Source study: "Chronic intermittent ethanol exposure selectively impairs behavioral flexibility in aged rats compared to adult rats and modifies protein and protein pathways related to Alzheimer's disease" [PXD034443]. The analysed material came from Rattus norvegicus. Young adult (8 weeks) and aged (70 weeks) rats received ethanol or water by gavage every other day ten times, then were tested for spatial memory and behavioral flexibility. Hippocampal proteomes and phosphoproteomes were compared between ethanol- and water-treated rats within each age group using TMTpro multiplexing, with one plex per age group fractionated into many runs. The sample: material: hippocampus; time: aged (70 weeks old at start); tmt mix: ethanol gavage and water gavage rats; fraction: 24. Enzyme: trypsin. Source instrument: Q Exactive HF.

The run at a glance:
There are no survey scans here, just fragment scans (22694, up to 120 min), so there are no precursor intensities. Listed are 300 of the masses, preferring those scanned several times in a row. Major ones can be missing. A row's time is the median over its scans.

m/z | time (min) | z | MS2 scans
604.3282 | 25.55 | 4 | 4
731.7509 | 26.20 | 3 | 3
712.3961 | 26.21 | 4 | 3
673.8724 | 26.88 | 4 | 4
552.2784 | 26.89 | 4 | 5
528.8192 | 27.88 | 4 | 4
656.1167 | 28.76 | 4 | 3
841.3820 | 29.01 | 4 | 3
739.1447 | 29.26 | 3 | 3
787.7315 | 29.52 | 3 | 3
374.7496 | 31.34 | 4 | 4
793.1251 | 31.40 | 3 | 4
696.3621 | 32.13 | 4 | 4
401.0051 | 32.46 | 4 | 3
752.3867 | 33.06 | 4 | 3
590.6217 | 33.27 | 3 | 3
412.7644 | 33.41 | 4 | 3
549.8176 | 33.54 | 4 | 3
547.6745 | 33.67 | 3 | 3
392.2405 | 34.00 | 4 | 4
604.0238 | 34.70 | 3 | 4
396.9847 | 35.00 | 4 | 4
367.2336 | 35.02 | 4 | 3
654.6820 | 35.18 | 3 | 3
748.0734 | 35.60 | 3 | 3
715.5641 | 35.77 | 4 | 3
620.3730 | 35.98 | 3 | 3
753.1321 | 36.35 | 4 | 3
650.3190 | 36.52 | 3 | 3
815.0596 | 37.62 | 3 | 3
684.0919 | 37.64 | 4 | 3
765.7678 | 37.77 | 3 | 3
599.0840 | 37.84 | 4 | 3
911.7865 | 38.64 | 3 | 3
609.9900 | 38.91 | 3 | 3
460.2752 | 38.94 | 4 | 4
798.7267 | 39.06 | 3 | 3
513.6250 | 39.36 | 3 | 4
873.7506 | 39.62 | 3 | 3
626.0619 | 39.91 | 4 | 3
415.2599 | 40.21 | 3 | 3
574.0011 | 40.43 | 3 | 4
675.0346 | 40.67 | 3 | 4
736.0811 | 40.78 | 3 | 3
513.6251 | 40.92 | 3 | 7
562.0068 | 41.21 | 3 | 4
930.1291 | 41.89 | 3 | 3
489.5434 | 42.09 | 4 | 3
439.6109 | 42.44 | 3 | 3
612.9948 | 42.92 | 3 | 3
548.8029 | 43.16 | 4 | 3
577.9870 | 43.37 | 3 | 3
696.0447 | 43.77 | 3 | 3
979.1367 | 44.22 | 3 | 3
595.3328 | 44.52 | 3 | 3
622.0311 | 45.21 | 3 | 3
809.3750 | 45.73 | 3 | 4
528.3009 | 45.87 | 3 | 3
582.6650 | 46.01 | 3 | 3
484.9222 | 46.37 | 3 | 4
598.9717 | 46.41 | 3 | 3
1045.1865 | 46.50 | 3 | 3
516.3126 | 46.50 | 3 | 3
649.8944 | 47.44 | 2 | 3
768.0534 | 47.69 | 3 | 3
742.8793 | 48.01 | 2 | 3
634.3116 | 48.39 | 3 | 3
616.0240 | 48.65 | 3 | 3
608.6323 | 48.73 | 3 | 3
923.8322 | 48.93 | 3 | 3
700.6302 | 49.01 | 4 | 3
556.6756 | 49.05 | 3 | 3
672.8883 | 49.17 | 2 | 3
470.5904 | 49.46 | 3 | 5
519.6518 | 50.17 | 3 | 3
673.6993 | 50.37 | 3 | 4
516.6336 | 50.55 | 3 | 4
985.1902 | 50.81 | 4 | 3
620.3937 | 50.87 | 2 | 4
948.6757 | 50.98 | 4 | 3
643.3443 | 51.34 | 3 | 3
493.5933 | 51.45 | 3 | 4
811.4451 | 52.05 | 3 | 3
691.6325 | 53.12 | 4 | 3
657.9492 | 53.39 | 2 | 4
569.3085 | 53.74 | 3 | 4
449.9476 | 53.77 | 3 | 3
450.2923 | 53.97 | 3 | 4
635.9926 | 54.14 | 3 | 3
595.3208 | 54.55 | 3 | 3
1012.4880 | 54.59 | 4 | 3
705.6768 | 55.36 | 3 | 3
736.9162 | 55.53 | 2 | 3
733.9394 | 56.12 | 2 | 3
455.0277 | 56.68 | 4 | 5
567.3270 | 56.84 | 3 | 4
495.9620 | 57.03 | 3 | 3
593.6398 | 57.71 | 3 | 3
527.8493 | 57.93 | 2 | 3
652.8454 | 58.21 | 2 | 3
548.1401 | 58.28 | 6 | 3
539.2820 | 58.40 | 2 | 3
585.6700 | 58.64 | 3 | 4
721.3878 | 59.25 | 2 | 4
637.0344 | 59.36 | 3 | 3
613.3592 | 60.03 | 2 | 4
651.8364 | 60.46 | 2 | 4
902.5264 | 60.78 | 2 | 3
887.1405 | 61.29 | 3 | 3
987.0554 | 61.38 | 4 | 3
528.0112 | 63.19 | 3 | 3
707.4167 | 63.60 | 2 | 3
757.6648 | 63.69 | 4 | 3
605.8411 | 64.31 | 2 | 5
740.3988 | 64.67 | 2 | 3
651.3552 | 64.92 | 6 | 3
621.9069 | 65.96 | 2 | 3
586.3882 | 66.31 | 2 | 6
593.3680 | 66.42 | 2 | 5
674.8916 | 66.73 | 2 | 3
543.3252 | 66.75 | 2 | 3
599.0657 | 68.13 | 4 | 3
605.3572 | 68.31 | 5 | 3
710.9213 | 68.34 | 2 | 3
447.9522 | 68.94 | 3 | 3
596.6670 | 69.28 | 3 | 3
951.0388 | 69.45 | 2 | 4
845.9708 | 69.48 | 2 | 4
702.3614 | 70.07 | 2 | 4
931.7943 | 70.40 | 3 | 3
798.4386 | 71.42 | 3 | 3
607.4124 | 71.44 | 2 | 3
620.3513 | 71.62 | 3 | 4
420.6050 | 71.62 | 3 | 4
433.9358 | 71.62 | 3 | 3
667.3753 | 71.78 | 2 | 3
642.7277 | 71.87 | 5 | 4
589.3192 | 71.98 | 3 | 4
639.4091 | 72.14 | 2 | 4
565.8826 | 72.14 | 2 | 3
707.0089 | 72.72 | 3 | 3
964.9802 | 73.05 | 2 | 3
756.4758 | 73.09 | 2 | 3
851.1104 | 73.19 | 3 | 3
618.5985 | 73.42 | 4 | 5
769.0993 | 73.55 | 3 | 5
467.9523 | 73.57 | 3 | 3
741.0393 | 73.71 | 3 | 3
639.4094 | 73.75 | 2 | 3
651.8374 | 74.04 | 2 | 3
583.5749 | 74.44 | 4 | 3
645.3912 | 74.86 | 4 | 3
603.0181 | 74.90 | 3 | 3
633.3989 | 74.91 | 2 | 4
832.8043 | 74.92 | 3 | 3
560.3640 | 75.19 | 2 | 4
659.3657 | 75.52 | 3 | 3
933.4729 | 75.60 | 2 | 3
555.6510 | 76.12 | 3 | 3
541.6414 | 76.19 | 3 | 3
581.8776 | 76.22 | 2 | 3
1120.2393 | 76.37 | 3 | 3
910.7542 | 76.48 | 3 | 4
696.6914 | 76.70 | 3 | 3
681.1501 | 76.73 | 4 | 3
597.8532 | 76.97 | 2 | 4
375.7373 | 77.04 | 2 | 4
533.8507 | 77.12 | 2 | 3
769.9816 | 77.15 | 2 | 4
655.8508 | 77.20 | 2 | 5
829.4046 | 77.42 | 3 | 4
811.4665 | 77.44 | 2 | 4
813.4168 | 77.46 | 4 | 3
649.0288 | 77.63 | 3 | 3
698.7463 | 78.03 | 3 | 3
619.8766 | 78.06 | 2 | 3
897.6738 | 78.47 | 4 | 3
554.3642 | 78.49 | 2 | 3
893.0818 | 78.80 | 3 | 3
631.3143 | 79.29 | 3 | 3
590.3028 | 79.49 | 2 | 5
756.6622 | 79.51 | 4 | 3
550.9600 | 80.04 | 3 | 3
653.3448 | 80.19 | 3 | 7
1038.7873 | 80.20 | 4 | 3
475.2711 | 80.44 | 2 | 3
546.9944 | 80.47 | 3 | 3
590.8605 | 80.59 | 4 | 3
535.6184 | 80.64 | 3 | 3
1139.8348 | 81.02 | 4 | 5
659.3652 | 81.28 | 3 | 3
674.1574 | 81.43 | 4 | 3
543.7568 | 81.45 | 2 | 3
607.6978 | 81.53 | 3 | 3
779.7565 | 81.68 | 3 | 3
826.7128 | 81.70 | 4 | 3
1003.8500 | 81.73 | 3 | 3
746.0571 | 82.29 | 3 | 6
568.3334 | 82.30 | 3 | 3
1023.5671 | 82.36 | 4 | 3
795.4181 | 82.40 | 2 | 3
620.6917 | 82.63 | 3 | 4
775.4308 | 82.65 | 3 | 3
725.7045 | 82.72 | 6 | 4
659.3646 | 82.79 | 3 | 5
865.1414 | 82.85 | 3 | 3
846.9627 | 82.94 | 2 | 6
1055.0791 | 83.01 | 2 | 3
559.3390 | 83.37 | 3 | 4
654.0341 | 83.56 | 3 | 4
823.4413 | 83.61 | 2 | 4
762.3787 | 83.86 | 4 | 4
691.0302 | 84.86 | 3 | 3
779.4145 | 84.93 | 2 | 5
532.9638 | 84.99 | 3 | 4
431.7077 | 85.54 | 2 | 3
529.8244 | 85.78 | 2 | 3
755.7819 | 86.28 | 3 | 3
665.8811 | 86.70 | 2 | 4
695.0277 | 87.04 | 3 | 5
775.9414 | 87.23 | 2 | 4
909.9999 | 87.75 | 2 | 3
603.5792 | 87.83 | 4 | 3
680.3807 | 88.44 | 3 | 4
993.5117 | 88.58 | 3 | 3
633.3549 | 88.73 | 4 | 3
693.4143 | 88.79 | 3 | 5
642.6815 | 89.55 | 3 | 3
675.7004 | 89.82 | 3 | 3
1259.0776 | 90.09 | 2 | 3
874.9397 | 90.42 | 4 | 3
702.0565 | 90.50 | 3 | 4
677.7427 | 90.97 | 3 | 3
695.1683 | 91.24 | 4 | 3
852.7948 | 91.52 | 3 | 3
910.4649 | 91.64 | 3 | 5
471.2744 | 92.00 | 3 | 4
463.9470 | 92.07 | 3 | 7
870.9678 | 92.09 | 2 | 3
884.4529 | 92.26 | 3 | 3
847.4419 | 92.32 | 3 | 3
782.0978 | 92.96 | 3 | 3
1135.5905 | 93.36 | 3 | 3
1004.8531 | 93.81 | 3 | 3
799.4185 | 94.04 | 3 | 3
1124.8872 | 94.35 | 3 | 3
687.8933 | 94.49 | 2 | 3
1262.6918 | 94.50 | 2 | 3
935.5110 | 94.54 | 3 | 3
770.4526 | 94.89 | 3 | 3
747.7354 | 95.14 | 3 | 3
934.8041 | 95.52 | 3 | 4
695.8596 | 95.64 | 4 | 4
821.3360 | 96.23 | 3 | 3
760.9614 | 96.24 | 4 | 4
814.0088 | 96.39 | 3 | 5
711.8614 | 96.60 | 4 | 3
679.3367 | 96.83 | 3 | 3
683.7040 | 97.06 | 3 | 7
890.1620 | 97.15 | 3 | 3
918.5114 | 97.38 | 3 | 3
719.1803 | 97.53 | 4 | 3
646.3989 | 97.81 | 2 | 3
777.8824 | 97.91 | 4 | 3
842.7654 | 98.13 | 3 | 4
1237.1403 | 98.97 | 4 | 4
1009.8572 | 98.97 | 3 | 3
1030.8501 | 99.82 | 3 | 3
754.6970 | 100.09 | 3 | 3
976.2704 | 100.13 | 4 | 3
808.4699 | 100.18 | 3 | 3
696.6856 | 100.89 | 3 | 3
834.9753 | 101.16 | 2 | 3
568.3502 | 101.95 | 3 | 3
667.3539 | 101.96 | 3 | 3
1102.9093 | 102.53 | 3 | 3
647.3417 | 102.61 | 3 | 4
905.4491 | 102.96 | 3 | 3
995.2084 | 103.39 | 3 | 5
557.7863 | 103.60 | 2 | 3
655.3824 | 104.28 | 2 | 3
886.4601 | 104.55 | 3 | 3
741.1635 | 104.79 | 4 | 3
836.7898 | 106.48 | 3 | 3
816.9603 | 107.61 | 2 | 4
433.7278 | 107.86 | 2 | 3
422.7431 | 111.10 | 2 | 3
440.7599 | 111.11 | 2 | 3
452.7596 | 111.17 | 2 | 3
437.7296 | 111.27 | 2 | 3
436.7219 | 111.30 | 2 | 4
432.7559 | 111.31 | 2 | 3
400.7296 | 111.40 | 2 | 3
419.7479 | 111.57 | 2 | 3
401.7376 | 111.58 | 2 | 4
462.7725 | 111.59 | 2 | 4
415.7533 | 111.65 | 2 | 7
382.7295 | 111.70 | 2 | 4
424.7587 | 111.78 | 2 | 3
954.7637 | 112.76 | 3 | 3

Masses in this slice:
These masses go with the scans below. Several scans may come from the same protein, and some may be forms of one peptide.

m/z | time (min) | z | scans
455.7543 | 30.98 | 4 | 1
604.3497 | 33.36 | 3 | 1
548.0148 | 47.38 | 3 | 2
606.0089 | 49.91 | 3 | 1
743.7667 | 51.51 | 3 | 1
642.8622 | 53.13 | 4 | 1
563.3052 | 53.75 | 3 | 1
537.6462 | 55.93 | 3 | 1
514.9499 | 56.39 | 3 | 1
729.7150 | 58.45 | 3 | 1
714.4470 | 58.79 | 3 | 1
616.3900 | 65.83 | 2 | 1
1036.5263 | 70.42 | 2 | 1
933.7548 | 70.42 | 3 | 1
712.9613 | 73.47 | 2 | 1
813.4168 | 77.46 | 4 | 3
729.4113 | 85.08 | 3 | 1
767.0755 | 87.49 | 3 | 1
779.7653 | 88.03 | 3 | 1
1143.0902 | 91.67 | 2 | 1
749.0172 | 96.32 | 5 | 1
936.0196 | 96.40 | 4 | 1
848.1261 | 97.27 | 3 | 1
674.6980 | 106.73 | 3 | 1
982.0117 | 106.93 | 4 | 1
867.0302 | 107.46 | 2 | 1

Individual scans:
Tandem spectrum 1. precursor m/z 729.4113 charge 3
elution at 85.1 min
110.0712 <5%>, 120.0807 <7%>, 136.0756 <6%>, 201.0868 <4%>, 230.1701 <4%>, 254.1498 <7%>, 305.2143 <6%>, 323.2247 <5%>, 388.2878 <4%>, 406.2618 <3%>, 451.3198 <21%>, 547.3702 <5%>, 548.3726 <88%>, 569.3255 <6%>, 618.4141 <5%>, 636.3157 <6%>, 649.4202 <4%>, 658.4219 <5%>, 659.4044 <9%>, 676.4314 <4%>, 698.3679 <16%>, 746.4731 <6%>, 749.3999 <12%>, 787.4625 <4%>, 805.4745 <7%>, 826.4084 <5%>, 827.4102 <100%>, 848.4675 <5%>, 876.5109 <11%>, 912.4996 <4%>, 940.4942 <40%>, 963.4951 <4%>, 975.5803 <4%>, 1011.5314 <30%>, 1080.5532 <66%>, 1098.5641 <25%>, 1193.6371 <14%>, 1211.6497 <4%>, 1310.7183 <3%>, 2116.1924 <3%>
Ion assignments: 827.41 b4; 548.37 y2; 1080.55 b7-H2O; 940.49 b5; 1011.53 b6; 1098.56 b7; 451.32 y1; 698.37 b3; 1193.64 b8-H2O; 876.51 y5; 659.40 y3-NH3; 805.47 y4; 305.21 intact tag; 136.08 imm Y; 569.33 b2; 658.42 y3-H2O; 201.09 internal AE; 676.43 y3; 912.50 a5; 1211.65 b8; 787.46 y4-H2O; 975.58 y6; 406.26 b1; 1310.72 b9
Sequence: [TMTpro]-TYEEIASLVAEQPK[TMTpro]
Confidence: 0.99
From: Sorting nexin 9 (Snx9, A0A8I6A3C7)

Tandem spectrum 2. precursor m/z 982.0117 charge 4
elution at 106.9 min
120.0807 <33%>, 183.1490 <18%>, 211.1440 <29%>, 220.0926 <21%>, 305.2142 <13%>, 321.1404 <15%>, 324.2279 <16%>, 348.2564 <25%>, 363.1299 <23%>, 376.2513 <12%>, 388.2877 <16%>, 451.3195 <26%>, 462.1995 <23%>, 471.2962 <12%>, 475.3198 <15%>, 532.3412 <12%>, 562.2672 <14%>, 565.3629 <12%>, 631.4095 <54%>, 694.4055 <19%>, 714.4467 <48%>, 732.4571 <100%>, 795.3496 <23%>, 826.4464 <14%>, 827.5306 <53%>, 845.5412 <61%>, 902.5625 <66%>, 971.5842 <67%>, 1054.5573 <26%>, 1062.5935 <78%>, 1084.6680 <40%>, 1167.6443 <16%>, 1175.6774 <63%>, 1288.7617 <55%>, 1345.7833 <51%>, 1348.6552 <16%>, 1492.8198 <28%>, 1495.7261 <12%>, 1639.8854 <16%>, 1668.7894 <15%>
Ion assignments: 732.46 b5; 1062.59 b8; 902.56 b7; 1175.68 b9; 845.54 b6; 1288.76 b10; 631.41 b4; 827.53 b6-H2O; 1345.78 b11; 714.45 b5-H2O; 120.08 imm F; 211.14 internal PL; 1492.82 b12; 348.26 a1; 220.09 y2; 183.15 internal PL-CO; 324.23 internal PLI; 1639.89 b13; 475.32 b2; 1668.79 y13; 321.14 y3; 305.21 intact tag; 532.34 b3; 471.30 internal FPLI; 376.25 b1
Sequence: [TMTpro]-AVGVTIGC[Carbamidomethyl]ILGM[Oxidation]FPLIFFGGGEEDEK[TMTpro]LETSN
Confidence: 0.99
From: RGD1563224 protein (Tmem65, A1L1L9)

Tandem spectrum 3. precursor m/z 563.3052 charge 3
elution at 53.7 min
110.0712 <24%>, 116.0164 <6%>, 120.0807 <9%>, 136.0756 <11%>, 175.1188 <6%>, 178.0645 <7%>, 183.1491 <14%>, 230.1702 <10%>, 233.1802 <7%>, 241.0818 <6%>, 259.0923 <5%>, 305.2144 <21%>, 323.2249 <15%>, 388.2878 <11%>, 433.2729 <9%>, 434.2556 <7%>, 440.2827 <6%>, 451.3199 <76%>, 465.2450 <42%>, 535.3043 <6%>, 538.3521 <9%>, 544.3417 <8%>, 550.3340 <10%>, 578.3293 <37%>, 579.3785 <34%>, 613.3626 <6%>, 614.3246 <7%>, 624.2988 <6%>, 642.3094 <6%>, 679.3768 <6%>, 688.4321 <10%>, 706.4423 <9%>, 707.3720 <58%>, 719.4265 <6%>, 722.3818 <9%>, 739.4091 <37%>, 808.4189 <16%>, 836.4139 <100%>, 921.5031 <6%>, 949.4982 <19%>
Ion assignments: 836.41 b4; 451.32 y1; 707.37 b3; 465.25 b1; 739.41 y3; 578.33 b2; 579.38 y2; 305.21 intact tag; 949.50 b5; 808.42 a4; 550.33 a2; 722.38 y3-NH3; 679.38 a3; 921.50 a5; 241.08 internal EE-H2O; 259.09 internal EE
Sequence: [TMTpro]-C[Carbamidomethyl]IEELC[Carbamidomethyl]QK[TMTpro]
Confidence: 0.99
From: Sjogren's syndrome nuclear autoantigen 1 (Predicted), isoform CRA_b (Ssna1_predicted, A6JT28)

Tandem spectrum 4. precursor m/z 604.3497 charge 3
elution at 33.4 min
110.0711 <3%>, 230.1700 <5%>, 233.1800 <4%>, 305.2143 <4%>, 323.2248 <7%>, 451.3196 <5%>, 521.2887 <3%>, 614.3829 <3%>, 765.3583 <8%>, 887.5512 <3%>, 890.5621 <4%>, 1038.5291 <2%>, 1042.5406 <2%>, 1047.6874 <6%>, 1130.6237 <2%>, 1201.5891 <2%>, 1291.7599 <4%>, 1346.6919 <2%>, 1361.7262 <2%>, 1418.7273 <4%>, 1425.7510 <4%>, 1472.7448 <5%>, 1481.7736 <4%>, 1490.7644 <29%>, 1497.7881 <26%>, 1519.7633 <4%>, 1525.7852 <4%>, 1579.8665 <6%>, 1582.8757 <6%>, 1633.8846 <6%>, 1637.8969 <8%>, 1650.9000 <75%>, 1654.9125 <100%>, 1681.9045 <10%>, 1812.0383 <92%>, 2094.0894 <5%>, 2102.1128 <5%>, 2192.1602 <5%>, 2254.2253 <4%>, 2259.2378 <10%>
Ion assignments: 765.36 b4; 451.32 y1; 305.21 intact tag; 614.38 y2; 521.29 b2
Sequence: [TMTpro]-TDEDK[TMTpro]YK[TMTpro]
Confidence: 0.90
From: Neurolysin, mitochondrial (Nln, P42676)

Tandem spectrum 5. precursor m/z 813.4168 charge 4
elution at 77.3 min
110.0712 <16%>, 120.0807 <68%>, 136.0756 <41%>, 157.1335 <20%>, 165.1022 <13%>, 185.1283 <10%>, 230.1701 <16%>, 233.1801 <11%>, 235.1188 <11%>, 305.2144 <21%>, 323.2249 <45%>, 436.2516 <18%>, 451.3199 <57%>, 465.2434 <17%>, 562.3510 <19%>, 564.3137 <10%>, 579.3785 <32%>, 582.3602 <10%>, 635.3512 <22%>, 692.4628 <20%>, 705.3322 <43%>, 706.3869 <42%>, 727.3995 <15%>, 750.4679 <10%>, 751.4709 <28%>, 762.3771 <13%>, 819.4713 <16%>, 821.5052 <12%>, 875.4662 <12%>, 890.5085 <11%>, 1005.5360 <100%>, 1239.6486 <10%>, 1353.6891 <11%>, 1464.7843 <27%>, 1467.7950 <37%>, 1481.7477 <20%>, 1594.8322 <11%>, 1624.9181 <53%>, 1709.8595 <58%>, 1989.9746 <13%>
Ion assignments: 1005.54 b8; 1709.86 b14; 451.32 y1; 705.33 internal PHNQLD; 706.39 b5; 136.08 imm Y; 579.38 y2; 635.35 b4; 305.21 intact tag; 157.13 internal AI-CO; 1481.75 b12; 692.46 y3; 562.35 y2-NH3; 110.07 imm H; 819.47 b6; 1989.97 b17-H2O; 821.51 y4; 1594.83 b13; 1353.69 b11; 235.12 internal PH; 890.51 b7; 564.31 b3; 1239.65 b10; 185.13 internal AI
Sequence: [TMTpro]-AGMAAIADPHNQLDPNSMYQELQK[TMTpro]
Confidence: 0.99
From: a variant or close relative of Long-chain fatty acid transport protein 1 (Slc27a1, P97849)

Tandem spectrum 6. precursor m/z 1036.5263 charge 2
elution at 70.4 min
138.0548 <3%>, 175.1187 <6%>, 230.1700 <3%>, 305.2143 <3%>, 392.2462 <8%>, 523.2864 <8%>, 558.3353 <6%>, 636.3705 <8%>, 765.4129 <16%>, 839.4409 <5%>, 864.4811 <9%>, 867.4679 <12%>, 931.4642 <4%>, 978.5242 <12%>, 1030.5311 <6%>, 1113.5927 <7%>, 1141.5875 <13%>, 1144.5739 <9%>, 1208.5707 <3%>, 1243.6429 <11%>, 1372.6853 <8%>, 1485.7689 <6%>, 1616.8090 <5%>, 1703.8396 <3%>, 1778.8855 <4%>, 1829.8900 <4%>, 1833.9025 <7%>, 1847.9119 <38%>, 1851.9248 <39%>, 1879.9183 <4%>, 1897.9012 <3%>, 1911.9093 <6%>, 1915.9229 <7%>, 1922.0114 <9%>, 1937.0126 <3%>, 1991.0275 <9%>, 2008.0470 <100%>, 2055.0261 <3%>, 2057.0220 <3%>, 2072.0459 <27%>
Ion assignments: 2072.05 precursor; 765.41 b4; 1141.59 b7; 867.47 y8-CH4SO; 978.52 b6; 1243.64 y11-CH4SO; 864.48 b5; 1144.57 y10-CH4SO; 392.25 b1; 1372.69 y12-CH4SO; 636.37 b3; 523.29 b2; 1113.59 a7; 175.12 y1; 558.34 y5; 1485.77 y13-CH4SO; 1030.53 y9-CH4SO; 1616.81 y14-CH4SO; 931.46 y8; 1879.92 b14-H2O; 305.21 intact tag; 1208.57 y10
Sequence: [TMTpro]-SMLEVNYPM[Oxidation]ENGIVR
Confidence: 0.99
From: Actin-related protein 2 (Actr2, Q5M7U6)

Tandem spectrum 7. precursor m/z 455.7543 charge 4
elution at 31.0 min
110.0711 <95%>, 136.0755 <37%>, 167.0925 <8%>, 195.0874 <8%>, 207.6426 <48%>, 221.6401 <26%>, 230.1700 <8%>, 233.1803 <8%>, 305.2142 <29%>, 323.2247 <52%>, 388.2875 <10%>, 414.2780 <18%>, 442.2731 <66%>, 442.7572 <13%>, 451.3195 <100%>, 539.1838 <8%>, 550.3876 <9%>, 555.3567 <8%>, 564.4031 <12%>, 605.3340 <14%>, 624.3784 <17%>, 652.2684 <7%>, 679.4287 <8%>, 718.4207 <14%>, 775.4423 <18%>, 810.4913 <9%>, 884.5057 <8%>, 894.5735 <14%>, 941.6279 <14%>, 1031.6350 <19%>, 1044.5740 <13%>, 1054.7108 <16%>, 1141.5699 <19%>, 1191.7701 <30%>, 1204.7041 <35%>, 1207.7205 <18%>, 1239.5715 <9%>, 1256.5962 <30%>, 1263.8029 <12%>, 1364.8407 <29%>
Ion assignments: 451.32 y1; 110.07 imm H; 442.27 b1; 136.08 imm Y; 1256.60 b8; 305.21 intact tag; 221.64 b1(2+); 1141.57 b7; 414.28 a1; 775.44 b4; 718.42 b3; 605.33 b2; 564.40 y2; 1239.57 b8-NH3; 679.43 y3; 167.09 internal GH-CO; 195.09 internal GH
Sequence: [TMTpro]-HYLGHNDDIK[TMTpro]
Confidence: 0.99
From: Echinoderm microtubule-associated protein-like 2 (Eml2, Q6P6T4)

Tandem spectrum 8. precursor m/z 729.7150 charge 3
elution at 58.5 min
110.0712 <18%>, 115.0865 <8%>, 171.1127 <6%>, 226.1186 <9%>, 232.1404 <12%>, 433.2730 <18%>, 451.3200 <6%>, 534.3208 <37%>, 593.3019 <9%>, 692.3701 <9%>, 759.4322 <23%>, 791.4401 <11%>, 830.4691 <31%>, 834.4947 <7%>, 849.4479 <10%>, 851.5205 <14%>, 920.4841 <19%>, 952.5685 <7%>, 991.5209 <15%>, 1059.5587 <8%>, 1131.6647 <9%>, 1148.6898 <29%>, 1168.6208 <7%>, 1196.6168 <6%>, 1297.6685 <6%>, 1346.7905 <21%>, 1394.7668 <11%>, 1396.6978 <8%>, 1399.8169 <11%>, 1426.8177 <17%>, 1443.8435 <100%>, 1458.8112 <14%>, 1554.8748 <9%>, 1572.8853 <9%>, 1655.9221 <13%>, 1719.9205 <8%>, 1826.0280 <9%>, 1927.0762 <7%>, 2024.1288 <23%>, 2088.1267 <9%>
Ion assignments: 920.48 y8; 110.07 imm H; 433.27 b1; 991.52 y9; 232.14 y2; 791.44 b4; 849.45 y7; 692.37 b3; 593.30 b2; 1396.70 y13; 1059.56 b7; 1168.62 a8; 1196.62 b8
Sequence: [TMTpro]-QC[Carbamidomethyl]VVGPNHAAFLLEDGR
Confidence: 0.99
From: E3 ubiquitin-protein ligase UBR5 (Ubr5, Q62671)

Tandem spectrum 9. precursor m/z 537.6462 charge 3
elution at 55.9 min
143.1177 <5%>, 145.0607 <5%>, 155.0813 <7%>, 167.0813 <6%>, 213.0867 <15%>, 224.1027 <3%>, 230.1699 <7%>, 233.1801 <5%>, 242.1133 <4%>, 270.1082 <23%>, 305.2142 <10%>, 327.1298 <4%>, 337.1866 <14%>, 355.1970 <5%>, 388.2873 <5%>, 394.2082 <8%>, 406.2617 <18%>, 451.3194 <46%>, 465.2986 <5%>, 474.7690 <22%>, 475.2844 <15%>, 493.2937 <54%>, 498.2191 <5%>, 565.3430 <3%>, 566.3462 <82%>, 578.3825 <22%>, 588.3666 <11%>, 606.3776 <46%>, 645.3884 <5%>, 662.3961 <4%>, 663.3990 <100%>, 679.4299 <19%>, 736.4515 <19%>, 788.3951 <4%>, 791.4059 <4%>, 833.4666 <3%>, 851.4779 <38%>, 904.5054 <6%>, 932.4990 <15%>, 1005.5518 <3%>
Ion assignments: 566.35 y2; 451.32 y1; 851.48 y5; 679.43 y3; 736.45 y4; 932.50 b6; 305.21 intact tag; 904.51 a6; 833.47 y5-H2O
Sequence: [Acetyl]-DK[TMTpro]AVDGLDK[TMTpro]
Confidence: 0.99
From: Phosphatase and actin regulator (Phactr2, A0A8I6AF00)

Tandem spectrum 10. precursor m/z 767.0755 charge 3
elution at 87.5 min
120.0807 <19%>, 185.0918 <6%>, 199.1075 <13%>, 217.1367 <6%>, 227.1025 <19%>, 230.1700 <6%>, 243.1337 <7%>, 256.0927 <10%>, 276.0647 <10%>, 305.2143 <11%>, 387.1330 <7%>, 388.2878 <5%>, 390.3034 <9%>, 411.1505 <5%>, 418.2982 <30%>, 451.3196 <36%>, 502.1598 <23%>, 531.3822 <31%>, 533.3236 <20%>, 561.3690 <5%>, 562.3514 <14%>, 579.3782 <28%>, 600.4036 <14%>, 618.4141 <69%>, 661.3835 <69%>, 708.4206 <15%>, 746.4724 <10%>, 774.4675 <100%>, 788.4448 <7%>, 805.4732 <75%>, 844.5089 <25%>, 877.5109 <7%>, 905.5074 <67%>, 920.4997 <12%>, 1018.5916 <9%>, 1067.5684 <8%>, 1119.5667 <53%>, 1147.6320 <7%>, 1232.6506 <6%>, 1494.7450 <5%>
Ion assignments: 805.47 y4; 618.41 b3; 1119.57 b7; 451.32 y1; 531.38 b2; 418.30 b1; 579.38 y2; 844.51 b5; 502.16 internal PEC[Carbamidomethyl]D; 227.10 internal PE; 120.08 imm F; 708.42 y3; 600.40 b3-H2O; 562.35 y2-NH3; 199.11 internal PE-CO; 920.50 y5; 305.21 intact tag; 276.06 internal C[Carbamidomethyl]D; 390.30 a1; 1067.57 y6; 387.13 internal PEC[Carbamidomethyl]; 788.44 y4-NH3; 185.09 internal SP; 1232.65 b8; 561.37 y2-H2O; 1494.75 b10
Sequence: [TMTpro]-LLSPEC[Carbamidomethyl]DIFDPEQK[TMTpro]
Confidence: 0.99
From: Inactive phospholipase C-like protein 1 (Plcl1, Q62688)

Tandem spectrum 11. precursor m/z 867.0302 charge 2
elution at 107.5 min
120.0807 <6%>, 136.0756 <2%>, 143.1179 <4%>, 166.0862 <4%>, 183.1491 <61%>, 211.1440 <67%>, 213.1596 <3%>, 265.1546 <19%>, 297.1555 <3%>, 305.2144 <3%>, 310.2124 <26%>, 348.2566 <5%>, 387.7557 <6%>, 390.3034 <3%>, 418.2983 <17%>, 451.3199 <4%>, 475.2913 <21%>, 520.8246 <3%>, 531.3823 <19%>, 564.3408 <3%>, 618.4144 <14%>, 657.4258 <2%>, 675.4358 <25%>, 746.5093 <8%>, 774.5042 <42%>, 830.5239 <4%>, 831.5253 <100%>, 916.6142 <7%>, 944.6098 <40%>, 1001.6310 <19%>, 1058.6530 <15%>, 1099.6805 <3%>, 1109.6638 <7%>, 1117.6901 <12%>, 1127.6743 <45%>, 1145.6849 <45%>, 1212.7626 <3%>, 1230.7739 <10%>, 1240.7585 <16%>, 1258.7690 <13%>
Ion assignments: none
Sequence: no confident match

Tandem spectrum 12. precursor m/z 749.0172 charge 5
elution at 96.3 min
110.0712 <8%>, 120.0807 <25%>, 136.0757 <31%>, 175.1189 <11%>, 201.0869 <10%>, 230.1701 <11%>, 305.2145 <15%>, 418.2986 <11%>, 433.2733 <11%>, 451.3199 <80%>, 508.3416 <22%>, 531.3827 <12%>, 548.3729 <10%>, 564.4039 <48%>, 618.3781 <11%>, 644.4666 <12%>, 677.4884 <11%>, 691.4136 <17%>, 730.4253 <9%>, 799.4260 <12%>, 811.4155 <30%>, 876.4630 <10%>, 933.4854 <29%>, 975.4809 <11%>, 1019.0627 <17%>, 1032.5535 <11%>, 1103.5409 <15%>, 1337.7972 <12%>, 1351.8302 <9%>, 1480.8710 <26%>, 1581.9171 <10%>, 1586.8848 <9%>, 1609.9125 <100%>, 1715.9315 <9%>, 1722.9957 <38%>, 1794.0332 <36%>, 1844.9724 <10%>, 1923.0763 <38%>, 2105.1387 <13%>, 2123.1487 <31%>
Ion assignments: 1609.91 b11; 451.32 y1; 564.40 y2; 1923.08 b14; 1723.00 b12; 1794.03 b13; 1480.87 b10; 1019.06 b15(2+); 305.21 intact tag; 531.38 b2; 644.47 b3; 677.49 y3; 418.30 b1; 1581.92 a11; 201.09 internal AE; 1351.83 b9
Sequence: [TMTpro]-LLIPERDPLEEIAENSPQTAANSAAELLK[TMTpro]
Confidence: 0.90
From: Tensin 3 (Tns3, A0A8I6A502)

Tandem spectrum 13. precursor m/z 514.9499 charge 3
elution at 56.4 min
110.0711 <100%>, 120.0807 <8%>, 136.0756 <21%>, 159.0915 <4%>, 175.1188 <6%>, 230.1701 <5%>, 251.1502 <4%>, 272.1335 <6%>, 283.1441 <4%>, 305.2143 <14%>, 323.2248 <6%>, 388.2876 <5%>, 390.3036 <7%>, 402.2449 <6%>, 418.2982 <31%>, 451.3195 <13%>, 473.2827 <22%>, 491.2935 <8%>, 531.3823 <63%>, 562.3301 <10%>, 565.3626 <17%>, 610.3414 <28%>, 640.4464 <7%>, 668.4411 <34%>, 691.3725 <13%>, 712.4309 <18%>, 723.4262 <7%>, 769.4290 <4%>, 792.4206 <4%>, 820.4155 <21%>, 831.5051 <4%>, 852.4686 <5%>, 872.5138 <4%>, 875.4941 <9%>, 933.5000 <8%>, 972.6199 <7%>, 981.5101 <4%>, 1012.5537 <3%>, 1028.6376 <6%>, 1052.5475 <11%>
Ion assignments: 110.07 imm H; 610.34 y5; 473.28 y4; 820.42 b4; 305.21 intact tag; 691.37 b3; 1052.55 y9; 562.33 b2; 933.50 b5; 491.29 b1; 723.43 y6; 175.12 y1; 402.24 y3; 272.13 y2-NH3; 852.47 y7; 792.42 a4; 981.51 y8; 251.15 internal LH; 159.09 imm W
Sequence: [TMTpro]-WAEELHALNR
Confidence: 0.99
From: Protein arginine methyltransferase 9 (Prmt9, A0A8I6AMT6)
Probable second peptide in the scan: [TMTpro]-IIHYFNK[TMTpro], 3+, precursor 514.98. Ions: 451.32 y1; 531.38 b2; 565.36 y2; 668.44 b3; 712.43 y3; 831.51 b4; 875.49 y4; 1012.55 y5

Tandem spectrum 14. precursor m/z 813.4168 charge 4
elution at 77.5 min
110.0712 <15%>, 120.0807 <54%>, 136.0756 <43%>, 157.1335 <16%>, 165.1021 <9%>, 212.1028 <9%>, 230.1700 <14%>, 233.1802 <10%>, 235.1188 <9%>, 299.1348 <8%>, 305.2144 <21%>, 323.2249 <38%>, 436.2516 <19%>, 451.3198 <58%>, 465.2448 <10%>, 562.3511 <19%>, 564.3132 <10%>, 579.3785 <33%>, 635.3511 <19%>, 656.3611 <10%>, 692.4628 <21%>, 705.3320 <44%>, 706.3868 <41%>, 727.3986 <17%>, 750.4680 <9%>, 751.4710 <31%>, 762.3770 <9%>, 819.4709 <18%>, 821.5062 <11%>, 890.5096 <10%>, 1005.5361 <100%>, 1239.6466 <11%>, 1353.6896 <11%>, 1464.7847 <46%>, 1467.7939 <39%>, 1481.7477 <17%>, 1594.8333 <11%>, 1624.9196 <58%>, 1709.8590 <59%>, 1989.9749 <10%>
The same precursor as scan 5 and at about the same time. Shared peaks include that scan's b11, b12, b13, b14, y1, y2, y3 and y4.
Ion assignments: 1005.54 b8; 1709.86 b14; 451.32 y1; 705.33 internal PHNQLD; 136.08 imm Y; 706.39 b5; 579.38 y2; 305.21 intact tag; 692.46 y3; 562.35 y2-NH3; 635.35 b4; 819.47 b6; 1481.75 b12; 110.07 imm H; 1239.65 b10; 1353.69 b11; 821.51 y4; 1594.83 b13; 890.51 b7; 1989.97 b17-H2O; 564.31 b3; 235.12 internal PH; 212.10 internal PN; 299.13 internal PNS
Sequence: [TMTpro]-AGMAAIADPHNQLDPNSMYQELQK[TMTpro]
Confidence: 0.99
From: a variant or close relative of Long-chain fatty acid transport protein 1 (Slc27a1, P97849)

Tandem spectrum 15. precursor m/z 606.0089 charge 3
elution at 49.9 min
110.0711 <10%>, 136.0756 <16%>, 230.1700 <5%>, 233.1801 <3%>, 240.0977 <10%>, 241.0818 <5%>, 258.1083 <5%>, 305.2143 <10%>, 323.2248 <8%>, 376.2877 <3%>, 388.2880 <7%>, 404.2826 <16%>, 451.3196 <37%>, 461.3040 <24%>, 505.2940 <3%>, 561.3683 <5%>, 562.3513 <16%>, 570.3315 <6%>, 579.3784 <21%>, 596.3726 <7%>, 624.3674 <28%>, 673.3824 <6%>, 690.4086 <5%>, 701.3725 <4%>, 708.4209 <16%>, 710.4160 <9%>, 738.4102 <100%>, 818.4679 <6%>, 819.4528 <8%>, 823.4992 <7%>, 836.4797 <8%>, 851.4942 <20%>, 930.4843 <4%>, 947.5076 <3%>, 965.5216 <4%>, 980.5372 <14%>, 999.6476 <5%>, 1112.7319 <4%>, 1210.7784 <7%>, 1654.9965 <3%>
Ion assignments: 738.41 b4; 451.32 y1; 624.37 b3; 461.30 b2; 579.38 y2; 851.49 b5; 136.08 imm Y; 562.35 y2-NH3; 708.42 y3; 404.28 b1; 980.54 b6; 305.21 intact tag; 240.10 internal EQ-H2O; 710.42 a4; 836.48 y4; 819.45 y4-NH3; 596.37 a3; 823.50 a5; 818.47 y4-H2O; 690.41 y3-H2O; 561.37 y2-H2O; 258.11 internal EQ; 965.52 y5; 376.29 a1; 947.51 y5-H2O
Sequence: [TMTpro]-VGYNIEQEQK[TMTpro]
Confidence: 0.99
From: Actin-related protein 2 (Actr2, Q5M7U6)

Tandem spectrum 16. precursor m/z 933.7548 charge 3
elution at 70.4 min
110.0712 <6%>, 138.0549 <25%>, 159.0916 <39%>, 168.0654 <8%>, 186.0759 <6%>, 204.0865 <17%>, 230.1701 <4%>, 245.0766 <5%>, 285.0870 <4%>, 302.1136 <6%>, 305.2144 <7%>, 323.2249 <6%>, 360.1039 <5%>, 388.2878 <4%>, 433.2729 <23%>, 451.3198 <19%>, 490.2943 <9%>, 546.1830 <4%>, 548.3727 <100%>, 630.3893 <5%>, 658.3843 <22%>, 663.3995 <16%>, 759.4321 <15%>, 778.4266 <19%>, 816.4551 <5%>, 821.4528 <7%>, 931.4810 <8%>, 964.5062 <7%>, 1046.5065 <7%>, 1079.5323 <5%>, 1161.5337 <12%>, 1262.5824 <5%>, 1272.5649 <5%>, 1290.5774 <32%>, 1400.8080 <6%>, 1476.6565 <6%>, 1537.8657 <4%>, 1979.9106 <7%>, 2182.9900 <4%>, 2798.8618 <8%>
Ion assignments: 548.37 y2; 159.09 imm W; 1290.58 b10; 433.27 b1; 658.38 b4; 778.43 y4; 451.32 y1; 663.40 y3; 759.43 b5; 1161.53 b9; 490.29 b2; 931.48 b7; 964.51 y5; 305.21 intact tag; 1046.51 b8; 302.11 internal WD; 1476.66 b11; 630.39 a4; 1079.53 y6; 360.10 internal DDE; 1262.58 a10; 245.08 internal DE; 1272.56 b10-H2O; 816.46 b6; 546.18 internal DDEW
Sequence: [TMTpro]-QGPATGDDDEWDEDWDDPK[TMTpro]
Confidence: 0.99
From: Sorting nexin 9 (Snx9, A0A8I6A3C7)

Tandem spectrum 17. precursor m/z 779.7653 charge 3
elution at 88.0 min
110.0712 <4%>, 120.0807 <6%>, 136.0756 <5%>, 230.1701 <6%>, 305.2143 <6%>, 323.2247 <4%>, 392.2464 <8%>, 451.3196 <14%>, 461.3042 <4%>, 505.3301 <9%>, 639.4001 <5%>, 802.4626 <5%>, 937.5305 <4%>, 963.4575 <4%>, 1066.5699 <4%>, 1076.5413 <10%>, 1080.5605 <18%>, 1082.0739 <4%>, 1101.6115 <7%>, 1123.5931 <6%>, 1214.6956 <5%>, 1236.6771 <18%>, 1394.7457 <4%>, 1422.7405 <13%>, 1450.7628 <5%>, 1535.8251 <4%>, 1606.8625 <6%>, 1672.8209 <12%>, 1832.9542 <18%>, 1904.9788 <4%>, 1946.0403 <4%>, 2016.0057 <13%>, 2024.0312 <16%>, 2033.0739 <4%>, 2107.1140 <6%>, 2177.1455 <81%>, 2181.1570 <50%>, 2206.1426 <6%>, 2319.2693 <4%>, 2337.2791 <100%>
Ion assignments: none
Sequence: unknown

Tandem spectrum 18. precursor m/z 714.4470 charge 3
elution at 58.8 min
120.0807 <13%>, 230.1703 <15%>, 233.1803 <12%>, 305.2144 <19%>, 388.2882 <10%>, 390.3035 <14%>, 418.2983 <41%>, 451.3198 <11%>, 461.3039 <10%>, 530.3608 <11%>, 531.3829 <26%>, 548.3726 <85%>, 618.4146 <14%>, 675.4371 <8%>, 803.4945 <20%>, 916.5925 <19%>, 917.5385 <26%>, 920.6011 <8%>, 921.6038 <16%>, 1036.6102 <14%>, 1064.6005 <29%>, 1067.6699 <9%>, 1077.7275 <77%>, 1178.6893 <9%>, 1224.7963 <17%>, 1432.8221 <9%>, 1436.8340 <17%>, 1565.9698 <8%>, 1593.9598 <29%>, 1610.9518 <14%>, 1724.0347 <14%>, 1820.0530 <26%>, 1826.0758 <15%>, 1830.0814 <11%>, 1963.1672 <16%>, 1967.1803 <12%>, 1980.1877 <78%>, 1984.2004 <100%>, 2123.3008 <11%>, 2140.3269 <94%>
Ion assignments: 548.37 y2; 1077.73 y4; 418.30 b1; 1064.60 b7; 1593.96 b9; 531.38 b2; 917.54 b6; 803.49 b5; 305.21 intact tag; 1224.80 y5; 1610.95 y9; 1724.03 y10; 1036.61 a7; 390.30 a1; 618.41 b3; 120.08 imm F; 451.32 y1; 530.36 y2-H2O; 675.44 b4; 1565.97 a9
Sequence: [TMTpro]-IISGQNFPK[TMTpro]PK[TMTpro]
Confidence: 0.99
From: Inactive phospholipase C-like protein 1 (Plcl1, Q62688)

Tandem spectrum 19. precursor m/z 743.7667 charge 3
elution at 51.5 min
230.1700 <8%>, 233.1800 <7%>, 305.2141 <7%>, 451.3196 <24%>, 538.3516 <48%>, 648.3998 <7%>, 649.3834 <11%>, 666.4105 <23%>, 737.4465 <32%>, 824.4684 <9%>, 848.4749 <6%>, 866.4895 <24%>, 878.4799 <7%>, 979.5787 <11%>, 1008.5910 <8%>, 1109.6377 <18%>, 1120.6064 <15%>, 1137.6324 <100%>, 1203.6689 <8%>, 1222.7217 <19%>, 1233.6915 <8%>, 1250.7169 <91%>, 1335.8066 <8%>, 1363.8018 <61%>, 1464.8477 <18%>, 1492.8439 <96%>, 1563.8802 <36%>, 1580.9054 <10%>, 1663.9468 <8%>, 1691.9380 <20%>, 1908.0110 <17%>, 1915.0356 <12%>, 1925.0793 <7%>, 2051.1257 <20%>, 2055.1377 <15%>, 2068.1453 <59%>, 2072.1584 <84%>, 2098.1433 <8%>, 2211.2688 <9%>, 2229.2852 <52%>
Ion assignments: 1137.63 b7; 1492.84 b10; 1250.72 b8; 1363.80 b9; 2229.29 precursor; 538.35 y2; 1563.88 b11; 737.45 y4; 451.32 y1; 866.49 y5; 666.41 y3; 1691.94 b12; 1222.72 a8; 1464.85 a10; 1109.64 a7; 1120.61 b7-NH3; 979.58 y6; 649.38 y3-NH3; 824.47 b4; 1335.81 a9; 1233.69 b8-NH3; 1008.59 b6; 1663.95 a12; 305.21 intact tag; 878.48 b5-NH3; 648.40 y3-H2O; 848.47 y5-H2O
Sequence: [TMTpro]-HRPEALELLEAQSK[TMTpro]
Confidence: 0.99
From: Kv channel-interacting protein 4 (Kcnip4, Q99MG9)

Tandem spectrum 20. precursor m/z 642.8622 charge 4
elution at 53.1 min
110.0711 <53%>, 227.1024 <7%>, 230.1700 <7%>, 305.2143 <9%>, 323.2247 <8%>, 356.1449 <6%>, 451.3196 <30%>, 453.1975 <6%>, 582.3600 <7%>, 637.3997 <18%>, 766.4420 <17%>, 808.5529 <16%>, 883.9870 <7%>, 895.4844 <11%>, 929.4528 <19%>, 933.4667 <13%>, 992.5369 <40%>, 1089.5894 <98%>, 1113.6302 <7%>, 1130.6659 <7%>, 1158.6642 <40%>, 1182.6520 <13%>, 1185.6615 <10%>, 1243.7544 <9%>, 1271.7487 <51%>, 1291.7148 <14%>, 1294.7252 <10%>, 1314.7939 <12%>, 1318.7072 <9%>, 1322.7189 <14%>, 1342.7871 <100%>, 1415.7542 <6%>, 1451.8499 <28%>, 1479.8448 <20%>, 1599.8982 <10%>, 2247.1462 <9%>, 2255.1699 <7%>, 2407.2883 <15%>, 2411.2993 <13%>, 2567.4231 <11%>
Ion assignments: 1342.79 b6; 1089.59 y6; 110.07 imm H; 1271.75 b5; 1158.66 b4; 992.54 y5; 451.32 y1; 1451.85 a7; 1479.84 b7; 637.40 y2; 766.44 y3; 1314.79 a6; 895.48 y4; 305.21 intact tag; 1243.75 a5; 227.10 internal PE; 1130.67 a4; 356.14 internal PEE; 453.20 internal PPEE
Sequence: [TMTpro]-EK[TMTpro]YELAHPPEEWK[TMTpro]
Confidence: 0.99
From: Focal adhesion kinase 1 (Ptk2, O35346)

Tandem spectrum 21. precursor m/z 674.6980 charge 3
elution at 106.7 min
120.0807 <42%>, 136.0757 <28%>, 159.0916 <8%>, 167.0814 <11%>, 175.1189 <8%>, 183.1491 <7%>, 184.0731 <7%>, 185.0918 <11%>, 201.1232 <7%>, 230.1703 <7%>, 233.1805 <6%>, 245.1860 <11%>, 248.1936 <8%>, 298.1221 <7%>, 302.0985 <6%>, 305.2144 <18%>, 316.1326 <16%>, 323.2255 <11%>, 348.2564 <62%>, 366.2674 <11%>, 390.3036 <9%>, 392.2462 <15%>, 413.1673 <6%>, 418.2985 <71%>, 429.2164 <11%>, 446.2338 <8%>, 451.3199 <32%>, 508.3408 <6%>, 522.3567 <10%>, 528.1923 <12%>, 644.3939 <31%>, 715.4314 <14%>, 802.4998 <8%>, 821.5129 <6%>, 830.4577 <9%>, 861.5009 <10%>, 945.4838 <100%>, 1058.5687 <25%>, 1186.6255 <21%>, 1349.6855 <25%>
Ion assignments: 945.48 b6; 418.30 b1; 644.39 b3; 136.08 imm Y; 1058.57 b7; 1349.69 b9; 1186.63 b8; 305.21 intact tag; 316.13 internal PSM; 715.43 b4; 528.19 internal PEADD; 167.08 internal PS-H2O; 185.09 internal PS; 429.22 internal PSML; 245.19 y2; 830.46 b5; 390.30 a1; 298.12 internal PSM-H2O; 302.10 internal ADD; 413.17 internal PEAD
Sequence: [TMTpro]-LPEADDIQYPSMLLL
Confidence: 0.99
From: Prolyl endopeptidase (Prep, O70196)

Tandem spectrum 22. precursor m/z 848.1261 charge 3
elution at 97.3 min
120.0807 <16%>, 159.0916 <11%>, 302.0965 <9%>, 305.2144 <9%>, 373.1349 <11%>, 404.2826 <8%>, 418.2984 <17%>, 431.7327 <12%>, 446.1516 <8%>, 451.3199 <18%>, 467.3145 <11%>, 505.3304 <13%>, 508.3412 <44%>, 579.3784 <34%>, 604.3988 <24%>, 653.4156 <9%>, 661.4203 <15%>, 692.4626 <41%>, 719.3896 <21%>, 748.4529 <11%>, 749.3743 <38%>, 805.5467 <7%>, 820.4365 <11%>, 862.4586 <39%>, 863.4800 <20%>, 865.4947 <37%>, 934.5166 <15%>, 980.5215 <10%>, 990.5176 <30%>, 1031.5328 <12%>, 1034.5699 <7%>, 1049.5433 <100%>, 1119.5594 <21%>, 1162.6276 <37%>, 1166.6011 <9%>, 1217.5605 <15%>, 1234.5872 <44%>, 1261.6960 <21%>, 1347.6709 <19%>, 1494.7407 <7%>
Ion assignments: 1234.59 b8; 508.34 y2; 692.46 y4; 862.46 b5; 749.37 b4; 579.38 y3; 990.52 b6; 1119.56 b7; 1347.67 b9; 451.32 y1; 120.08 imm F; 1217.56 b8-NH3; 373.13 internal QED; 305.21 intact tag; 805.55 y5; 1494.74 b10
Sequence: [TMTpro]-SENNLQEDLFDQILAGK[TMTpro]
Confidence: 0.99
From: Serine/threonine-protein kinase DCLK2 (Dclk2, Q5MPA9)

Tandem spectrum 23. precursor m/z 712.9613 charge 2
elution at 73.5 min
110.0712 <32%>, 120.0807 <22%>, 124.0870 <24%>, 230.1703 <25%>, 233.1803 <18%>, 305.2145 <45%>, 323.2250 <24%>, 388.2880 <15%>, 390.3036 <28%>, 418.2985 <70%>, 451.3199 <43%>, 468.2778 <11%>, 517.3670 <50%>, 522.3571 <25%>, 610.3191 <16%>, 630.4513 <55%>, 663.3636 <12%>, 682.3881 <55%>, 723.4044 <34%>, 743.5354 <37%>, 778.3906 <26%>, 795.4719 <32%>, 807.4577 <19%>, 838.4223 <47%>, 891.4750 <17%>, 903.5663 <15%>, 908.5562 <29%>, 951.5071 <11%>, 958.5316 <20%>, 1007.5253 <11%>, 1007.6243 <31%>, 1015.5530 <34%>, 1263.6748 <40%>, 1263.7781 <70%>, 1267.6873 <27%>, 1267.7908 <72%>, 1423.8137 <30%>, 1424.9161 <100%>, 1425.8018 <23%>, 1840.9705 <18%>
Ion assignments: 1424.92 precursor; 418.30 b1; 682.39 y3; 630.45 b3; 517.37 b2; 305.21 intact tag; 451.32 y1; 743.54 b4; 795.47 y4; 1007.62 y6; 908.56 y5; 390.30 a1; 522.36 y2; 903.57 b5
Sequence: [TMTpro]-IVLIC[Carbamidomethyl]AK[TMTpro]
Confidence: 0.99
From: Cdk5 and Abl enzyme substrate 2 (Cables2, A0A8I6A922)

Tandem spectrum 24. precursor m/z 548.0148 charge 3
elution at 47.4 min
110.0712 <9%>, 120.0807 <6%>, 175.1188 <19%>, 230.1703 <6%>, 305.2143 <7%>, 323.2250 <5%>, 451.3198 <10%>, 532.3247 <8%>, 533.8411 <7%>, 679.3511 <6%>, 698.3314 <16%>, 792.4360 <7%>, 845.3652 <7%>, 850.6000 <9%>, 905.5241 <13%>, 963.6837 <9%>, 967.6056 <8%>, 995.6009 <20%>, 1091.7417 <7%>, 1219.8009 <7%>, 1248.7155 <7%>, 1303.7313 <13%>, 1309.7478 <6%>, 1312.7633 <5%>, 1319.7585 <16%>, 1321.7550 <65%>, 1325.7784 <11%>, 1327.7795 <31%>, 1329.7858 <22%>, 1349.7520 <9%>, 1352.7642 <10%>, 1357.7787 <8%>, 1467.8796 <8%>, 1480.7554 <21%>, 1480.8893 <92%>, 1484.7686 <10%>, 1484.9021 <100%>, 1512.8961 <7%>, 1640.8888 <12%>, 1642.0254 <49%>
Ion assignments: 1642.03 precursor; 175.12 y1; 905.52 y7; 850.60 b2; 963.68 b3; 1219.80 b5; 792.44 y6; 305.21 intact tag; 1091.74 b4; 120.08 imm F; 679.35 y5
Sequence: [TMTpro]-K[TMTpro]LIQQTFR
Confidence: 0.90
From: Focal adhesion kinase 1 (Ptk2, O35346)

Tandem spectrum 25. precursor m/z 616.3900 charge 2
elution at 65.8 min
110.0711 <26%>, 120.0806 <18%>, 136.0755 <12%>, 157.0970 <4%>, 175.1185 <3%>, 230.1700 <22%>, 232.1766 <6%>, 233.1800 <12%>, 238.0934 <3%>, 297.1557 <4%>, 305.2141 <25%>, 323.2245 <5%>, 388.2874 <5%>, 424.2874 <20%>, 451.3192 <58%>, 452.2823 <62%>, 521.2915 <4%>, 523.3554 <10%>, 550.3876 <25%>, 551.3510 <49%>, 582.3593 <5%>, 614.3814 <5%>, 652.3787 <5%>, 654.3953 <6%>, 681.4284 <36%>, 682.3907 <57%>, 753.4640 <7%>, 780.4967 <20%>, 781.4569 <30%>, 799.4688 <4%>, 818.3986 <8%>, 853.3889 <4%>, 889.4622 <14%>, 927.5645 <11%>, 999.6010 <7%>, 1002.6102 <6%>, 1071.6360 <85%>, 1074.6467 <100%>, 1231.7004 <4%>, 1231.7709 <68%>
Ion assignments: none
Sequence: no reliable match

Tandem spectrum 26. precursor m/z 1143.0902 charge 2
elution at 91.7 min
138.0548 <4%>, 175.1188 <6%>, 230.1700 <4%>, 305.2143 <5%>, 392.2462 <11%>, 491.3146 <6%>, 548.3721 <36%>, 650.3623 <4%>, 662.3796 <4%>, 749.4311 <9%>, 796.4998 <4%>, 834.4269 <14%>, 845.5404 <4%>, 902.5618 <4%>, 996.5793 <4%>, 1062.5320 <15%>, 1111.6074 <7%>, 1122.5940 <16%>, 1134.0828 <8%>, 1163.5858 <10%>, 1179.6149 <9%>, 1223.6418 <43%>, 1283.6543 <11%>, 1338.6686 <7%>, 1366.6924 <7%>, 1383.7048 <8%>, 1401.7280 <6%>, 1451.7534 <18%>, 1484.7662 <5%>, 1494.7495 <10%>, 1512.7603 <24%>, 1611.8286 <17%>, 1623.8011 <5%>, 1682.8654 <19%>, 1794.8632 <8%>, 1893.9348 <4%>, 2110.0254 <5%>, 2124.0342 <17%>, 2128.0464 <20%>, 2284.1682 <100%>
Ion assignments: 1223.64 y10; 1451.75 y12; 1122.59 y9; 1062.53 b8; 834.43 b6; 392.25 b1; 1163.59 b9; 749.43 y6; 1794.86 y16; 1134.08 precursor-H2O(2+); 1338.67 y11; 175.12 y1; 491.31 b2; 305.21 intact tag; 1623.80 y14; 662.38 b4; 1893.93 y17; 650.36 y5
Sequence: [TMTpro]-SVGNGDIDTPFEVSQFLR
Confidence: 0.99
From: Translin-associated protein X (Tsnax, Q9JHB5)

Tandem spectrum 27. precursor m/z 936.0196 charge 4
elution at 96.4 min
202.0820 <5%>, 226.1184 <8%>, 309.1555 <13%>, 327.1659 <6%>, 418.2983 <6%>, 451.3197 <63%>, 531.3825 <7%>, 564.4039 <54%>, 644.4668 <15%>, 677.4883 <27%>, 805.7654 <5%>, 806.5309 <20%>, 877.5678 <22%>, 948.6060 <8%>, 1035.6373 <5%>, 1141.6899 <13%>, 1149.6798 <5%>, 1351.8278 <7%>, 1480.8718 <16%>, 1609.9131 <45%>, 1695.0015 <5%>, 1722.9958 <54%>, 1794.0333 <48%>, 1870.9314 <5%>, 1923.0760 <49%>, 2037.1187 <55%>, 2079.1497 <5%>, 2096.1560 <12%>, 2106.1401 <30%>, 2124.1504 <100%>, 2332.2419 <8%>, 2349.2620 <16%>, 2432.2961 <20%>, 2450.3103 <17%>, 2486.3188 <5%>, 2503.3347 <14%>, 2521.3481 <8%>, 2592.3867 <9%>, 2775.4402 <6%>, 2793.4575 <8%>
The same neutral mass as scan 12, at another charge and at about the same time. The peaks in common include scan 12's b10, b11, b12, b13, b14, y1, y2 and y3.
Ion assignments: 2124.15 b16; 451.32 y1; 2037.12 b15; 564.40 y2; 1723.00 b12; 1923.08 b14; 1794.03 b13; 1609.91 b11; 2106.14 b16-H2O; 677.49 y3; 877.57 y5; 806.53 y4; 2432.30 b19-H2O; 2450.31 b19; 2349.26 b18; 1480.87 b10; 644.47 b3; 2503.33 y21; 309.16 internal PQT-H2O; 1141.69 b7; 2096.16 a16; 2592.39 b21; 2332.24 b18-NH3; 2521.35 b20; 226.12 internal PQ; 948.61 y6; 2793.46 b23; 531.38 b2; 1351.83 b9; 327.17 internal PQT; 418.30 b1; 2775.44 b23-H2O; 1035.64 y7; 1149.68 y8; 1695.00 a12; 202.08 internal NS
Sequence: [TMTpro]-LLIPERDPLEEIAENSPQTAANSAAELLK[TMTpro]
Confidence: 0.99
From: Tensin 3 (Tns3, A0A8I6A502)

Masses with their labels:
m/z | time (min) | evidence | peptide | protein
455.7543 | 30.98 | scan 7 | [TMTpro]-HYLGHNDDIK[TMTpro] | Eml2
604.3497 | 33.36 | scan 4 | [TMTpro]-TDEDK[TMTpro]YK[TMTpro] | Nln
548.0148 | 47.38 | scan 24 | [TMTpro]-K[TMTpro]LIQQTFR | Ptk2
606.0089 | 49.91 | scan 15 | [TMTpro]-VGYNIEQEQK[TMTpro] | Actr2
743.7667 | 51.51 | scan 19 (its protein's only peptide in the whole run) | [TMTpro]-HRPEALELLEAQSK[TMTpro] | Kcnip4 (rests on one peptide)
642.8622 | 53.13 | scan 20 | [TMTpro]-EK[TMTpro]YELAHPPEEWK[TMTpro] | Ptk2
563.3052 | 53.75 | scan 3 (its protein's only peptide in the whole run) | [TMTpro]-C[Carbamidomethyl]IEELC[Carbamidomethyl]QK[TMTpro] | Sjogren's syndrome nuclear autoantigen 1 (Predicted), isoform CRA_b (A6JT28) (rests on one peptide)
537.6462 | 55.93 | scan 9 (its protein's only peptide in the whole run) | [Acetyl]-DK[TMTpro]AVDGLDK[TMTpro] | Phactr2 (rests on one peptide)
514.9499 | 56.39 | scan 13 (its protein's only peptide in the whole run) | [TMTpro]-WAEELHALNR | Prmt9 (rests on one peptide)
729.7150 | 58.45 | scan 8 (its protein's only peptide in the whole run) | [TMTpro]-QC[Carbamidomethyl]VVGPNHAAFLLEDGR | Ubr5 (rests on one peptide)
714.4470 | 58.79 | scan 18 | [TMTpro]-IISGQNFPK[TMTpro]PK[TMTpro] | Plcl1
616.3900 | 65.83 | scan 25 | no label | -
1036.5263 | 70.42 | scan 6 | [TMTpro]-SMLEVNYPM[Oxidation]ENGIVR | Actr2
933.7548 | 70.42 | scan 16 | [TMTpro]-QGPATGDDDEWDEDWDDPK[TMTpro] | Snx9
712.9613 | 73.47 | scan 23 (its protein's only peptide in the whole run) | [TMTpro]-IVLIC[Carbamidomethyl]AK[TMTpro] | Cables2 (rests on one peptide)
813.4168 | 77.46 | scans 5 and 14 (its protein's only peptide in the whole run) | [TMTpro]-AGMAAIADPHNQLDPNSMYQELQK[TMTpro] | a variant or close relative of Slc27a1 (rests on one peptide)
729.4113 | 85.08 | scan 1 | [TMTpro]-TYEEIASLVAEQPK[TMTpro] | Snx9
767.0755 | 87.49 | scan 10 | [TMTpro]-LLSPEC[Carbamidomethyl]DIFDPEQK[TMTpro] | Plcl1
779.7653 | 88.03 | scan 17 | no label | -
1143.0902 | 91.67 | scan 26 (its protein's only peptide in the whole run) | [TMTpro]-SVGNGDIDTPFEVSQFLR | Tsnax (rests on one peptide)
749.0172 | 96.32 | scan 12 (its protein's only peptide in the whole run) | [TMTpro]-LLIPERDPLEEIAENSPQTAANSAAELLK[TMTpro] | Tns3 (rests on one peptide)
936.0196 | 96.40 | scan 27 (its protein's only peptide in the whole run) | [TMTpro]-LLIPERDPLEEIAENSPQTAANSAAELLK[TMTpro] | Tns3 (rests on one peptide)
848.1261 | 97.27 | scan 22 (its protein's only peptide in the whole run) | [TMTpro]-SENNLQEDLFDQILAGK[TMTpro] | Dclk2 (rests on one peptide)
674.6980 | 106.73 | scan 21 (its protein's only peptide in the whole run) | [TMTpro]-LPEADDIQYPSMLLL | Prep (rests on one peptide)
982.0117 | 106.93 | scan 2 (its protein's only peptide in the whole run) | [TMTpro]-AVGVTIGC[Carbamidomethyl]ILGM[Oxidation]FPLIFFGGGEEDEK[TMTpro]LETSN | Tmem65 (rests on one peptide)
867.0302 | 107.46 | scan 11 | no label | -

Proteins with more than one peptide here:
- Scans 1 and 16: 2 peptides of Sorting nexin 9 (Snx9, A0A8I6A3C7). These scans cover residues 218-236 and 534-547 of its 659 residues.
- Scans 6 and 15: 2 peptides of Actin-related protein 2 (Actr2, Q5M7U6). These scans cover residues 66-80 and 223-232 of its 394 residues.
- Scans 10 and 18: 2 peptides of Inactive phospholipase C-like protein 1 (Plcl1, Q62688). These scans cover residues 382-395 and 728-738 of its 1096 residues.
- Scans 20 and 24: 2 peptides of Focal adhesion kinase 1 (Ptk2, O35346). These scans cover residues 109-121 and 222-229 of its 1055 residues.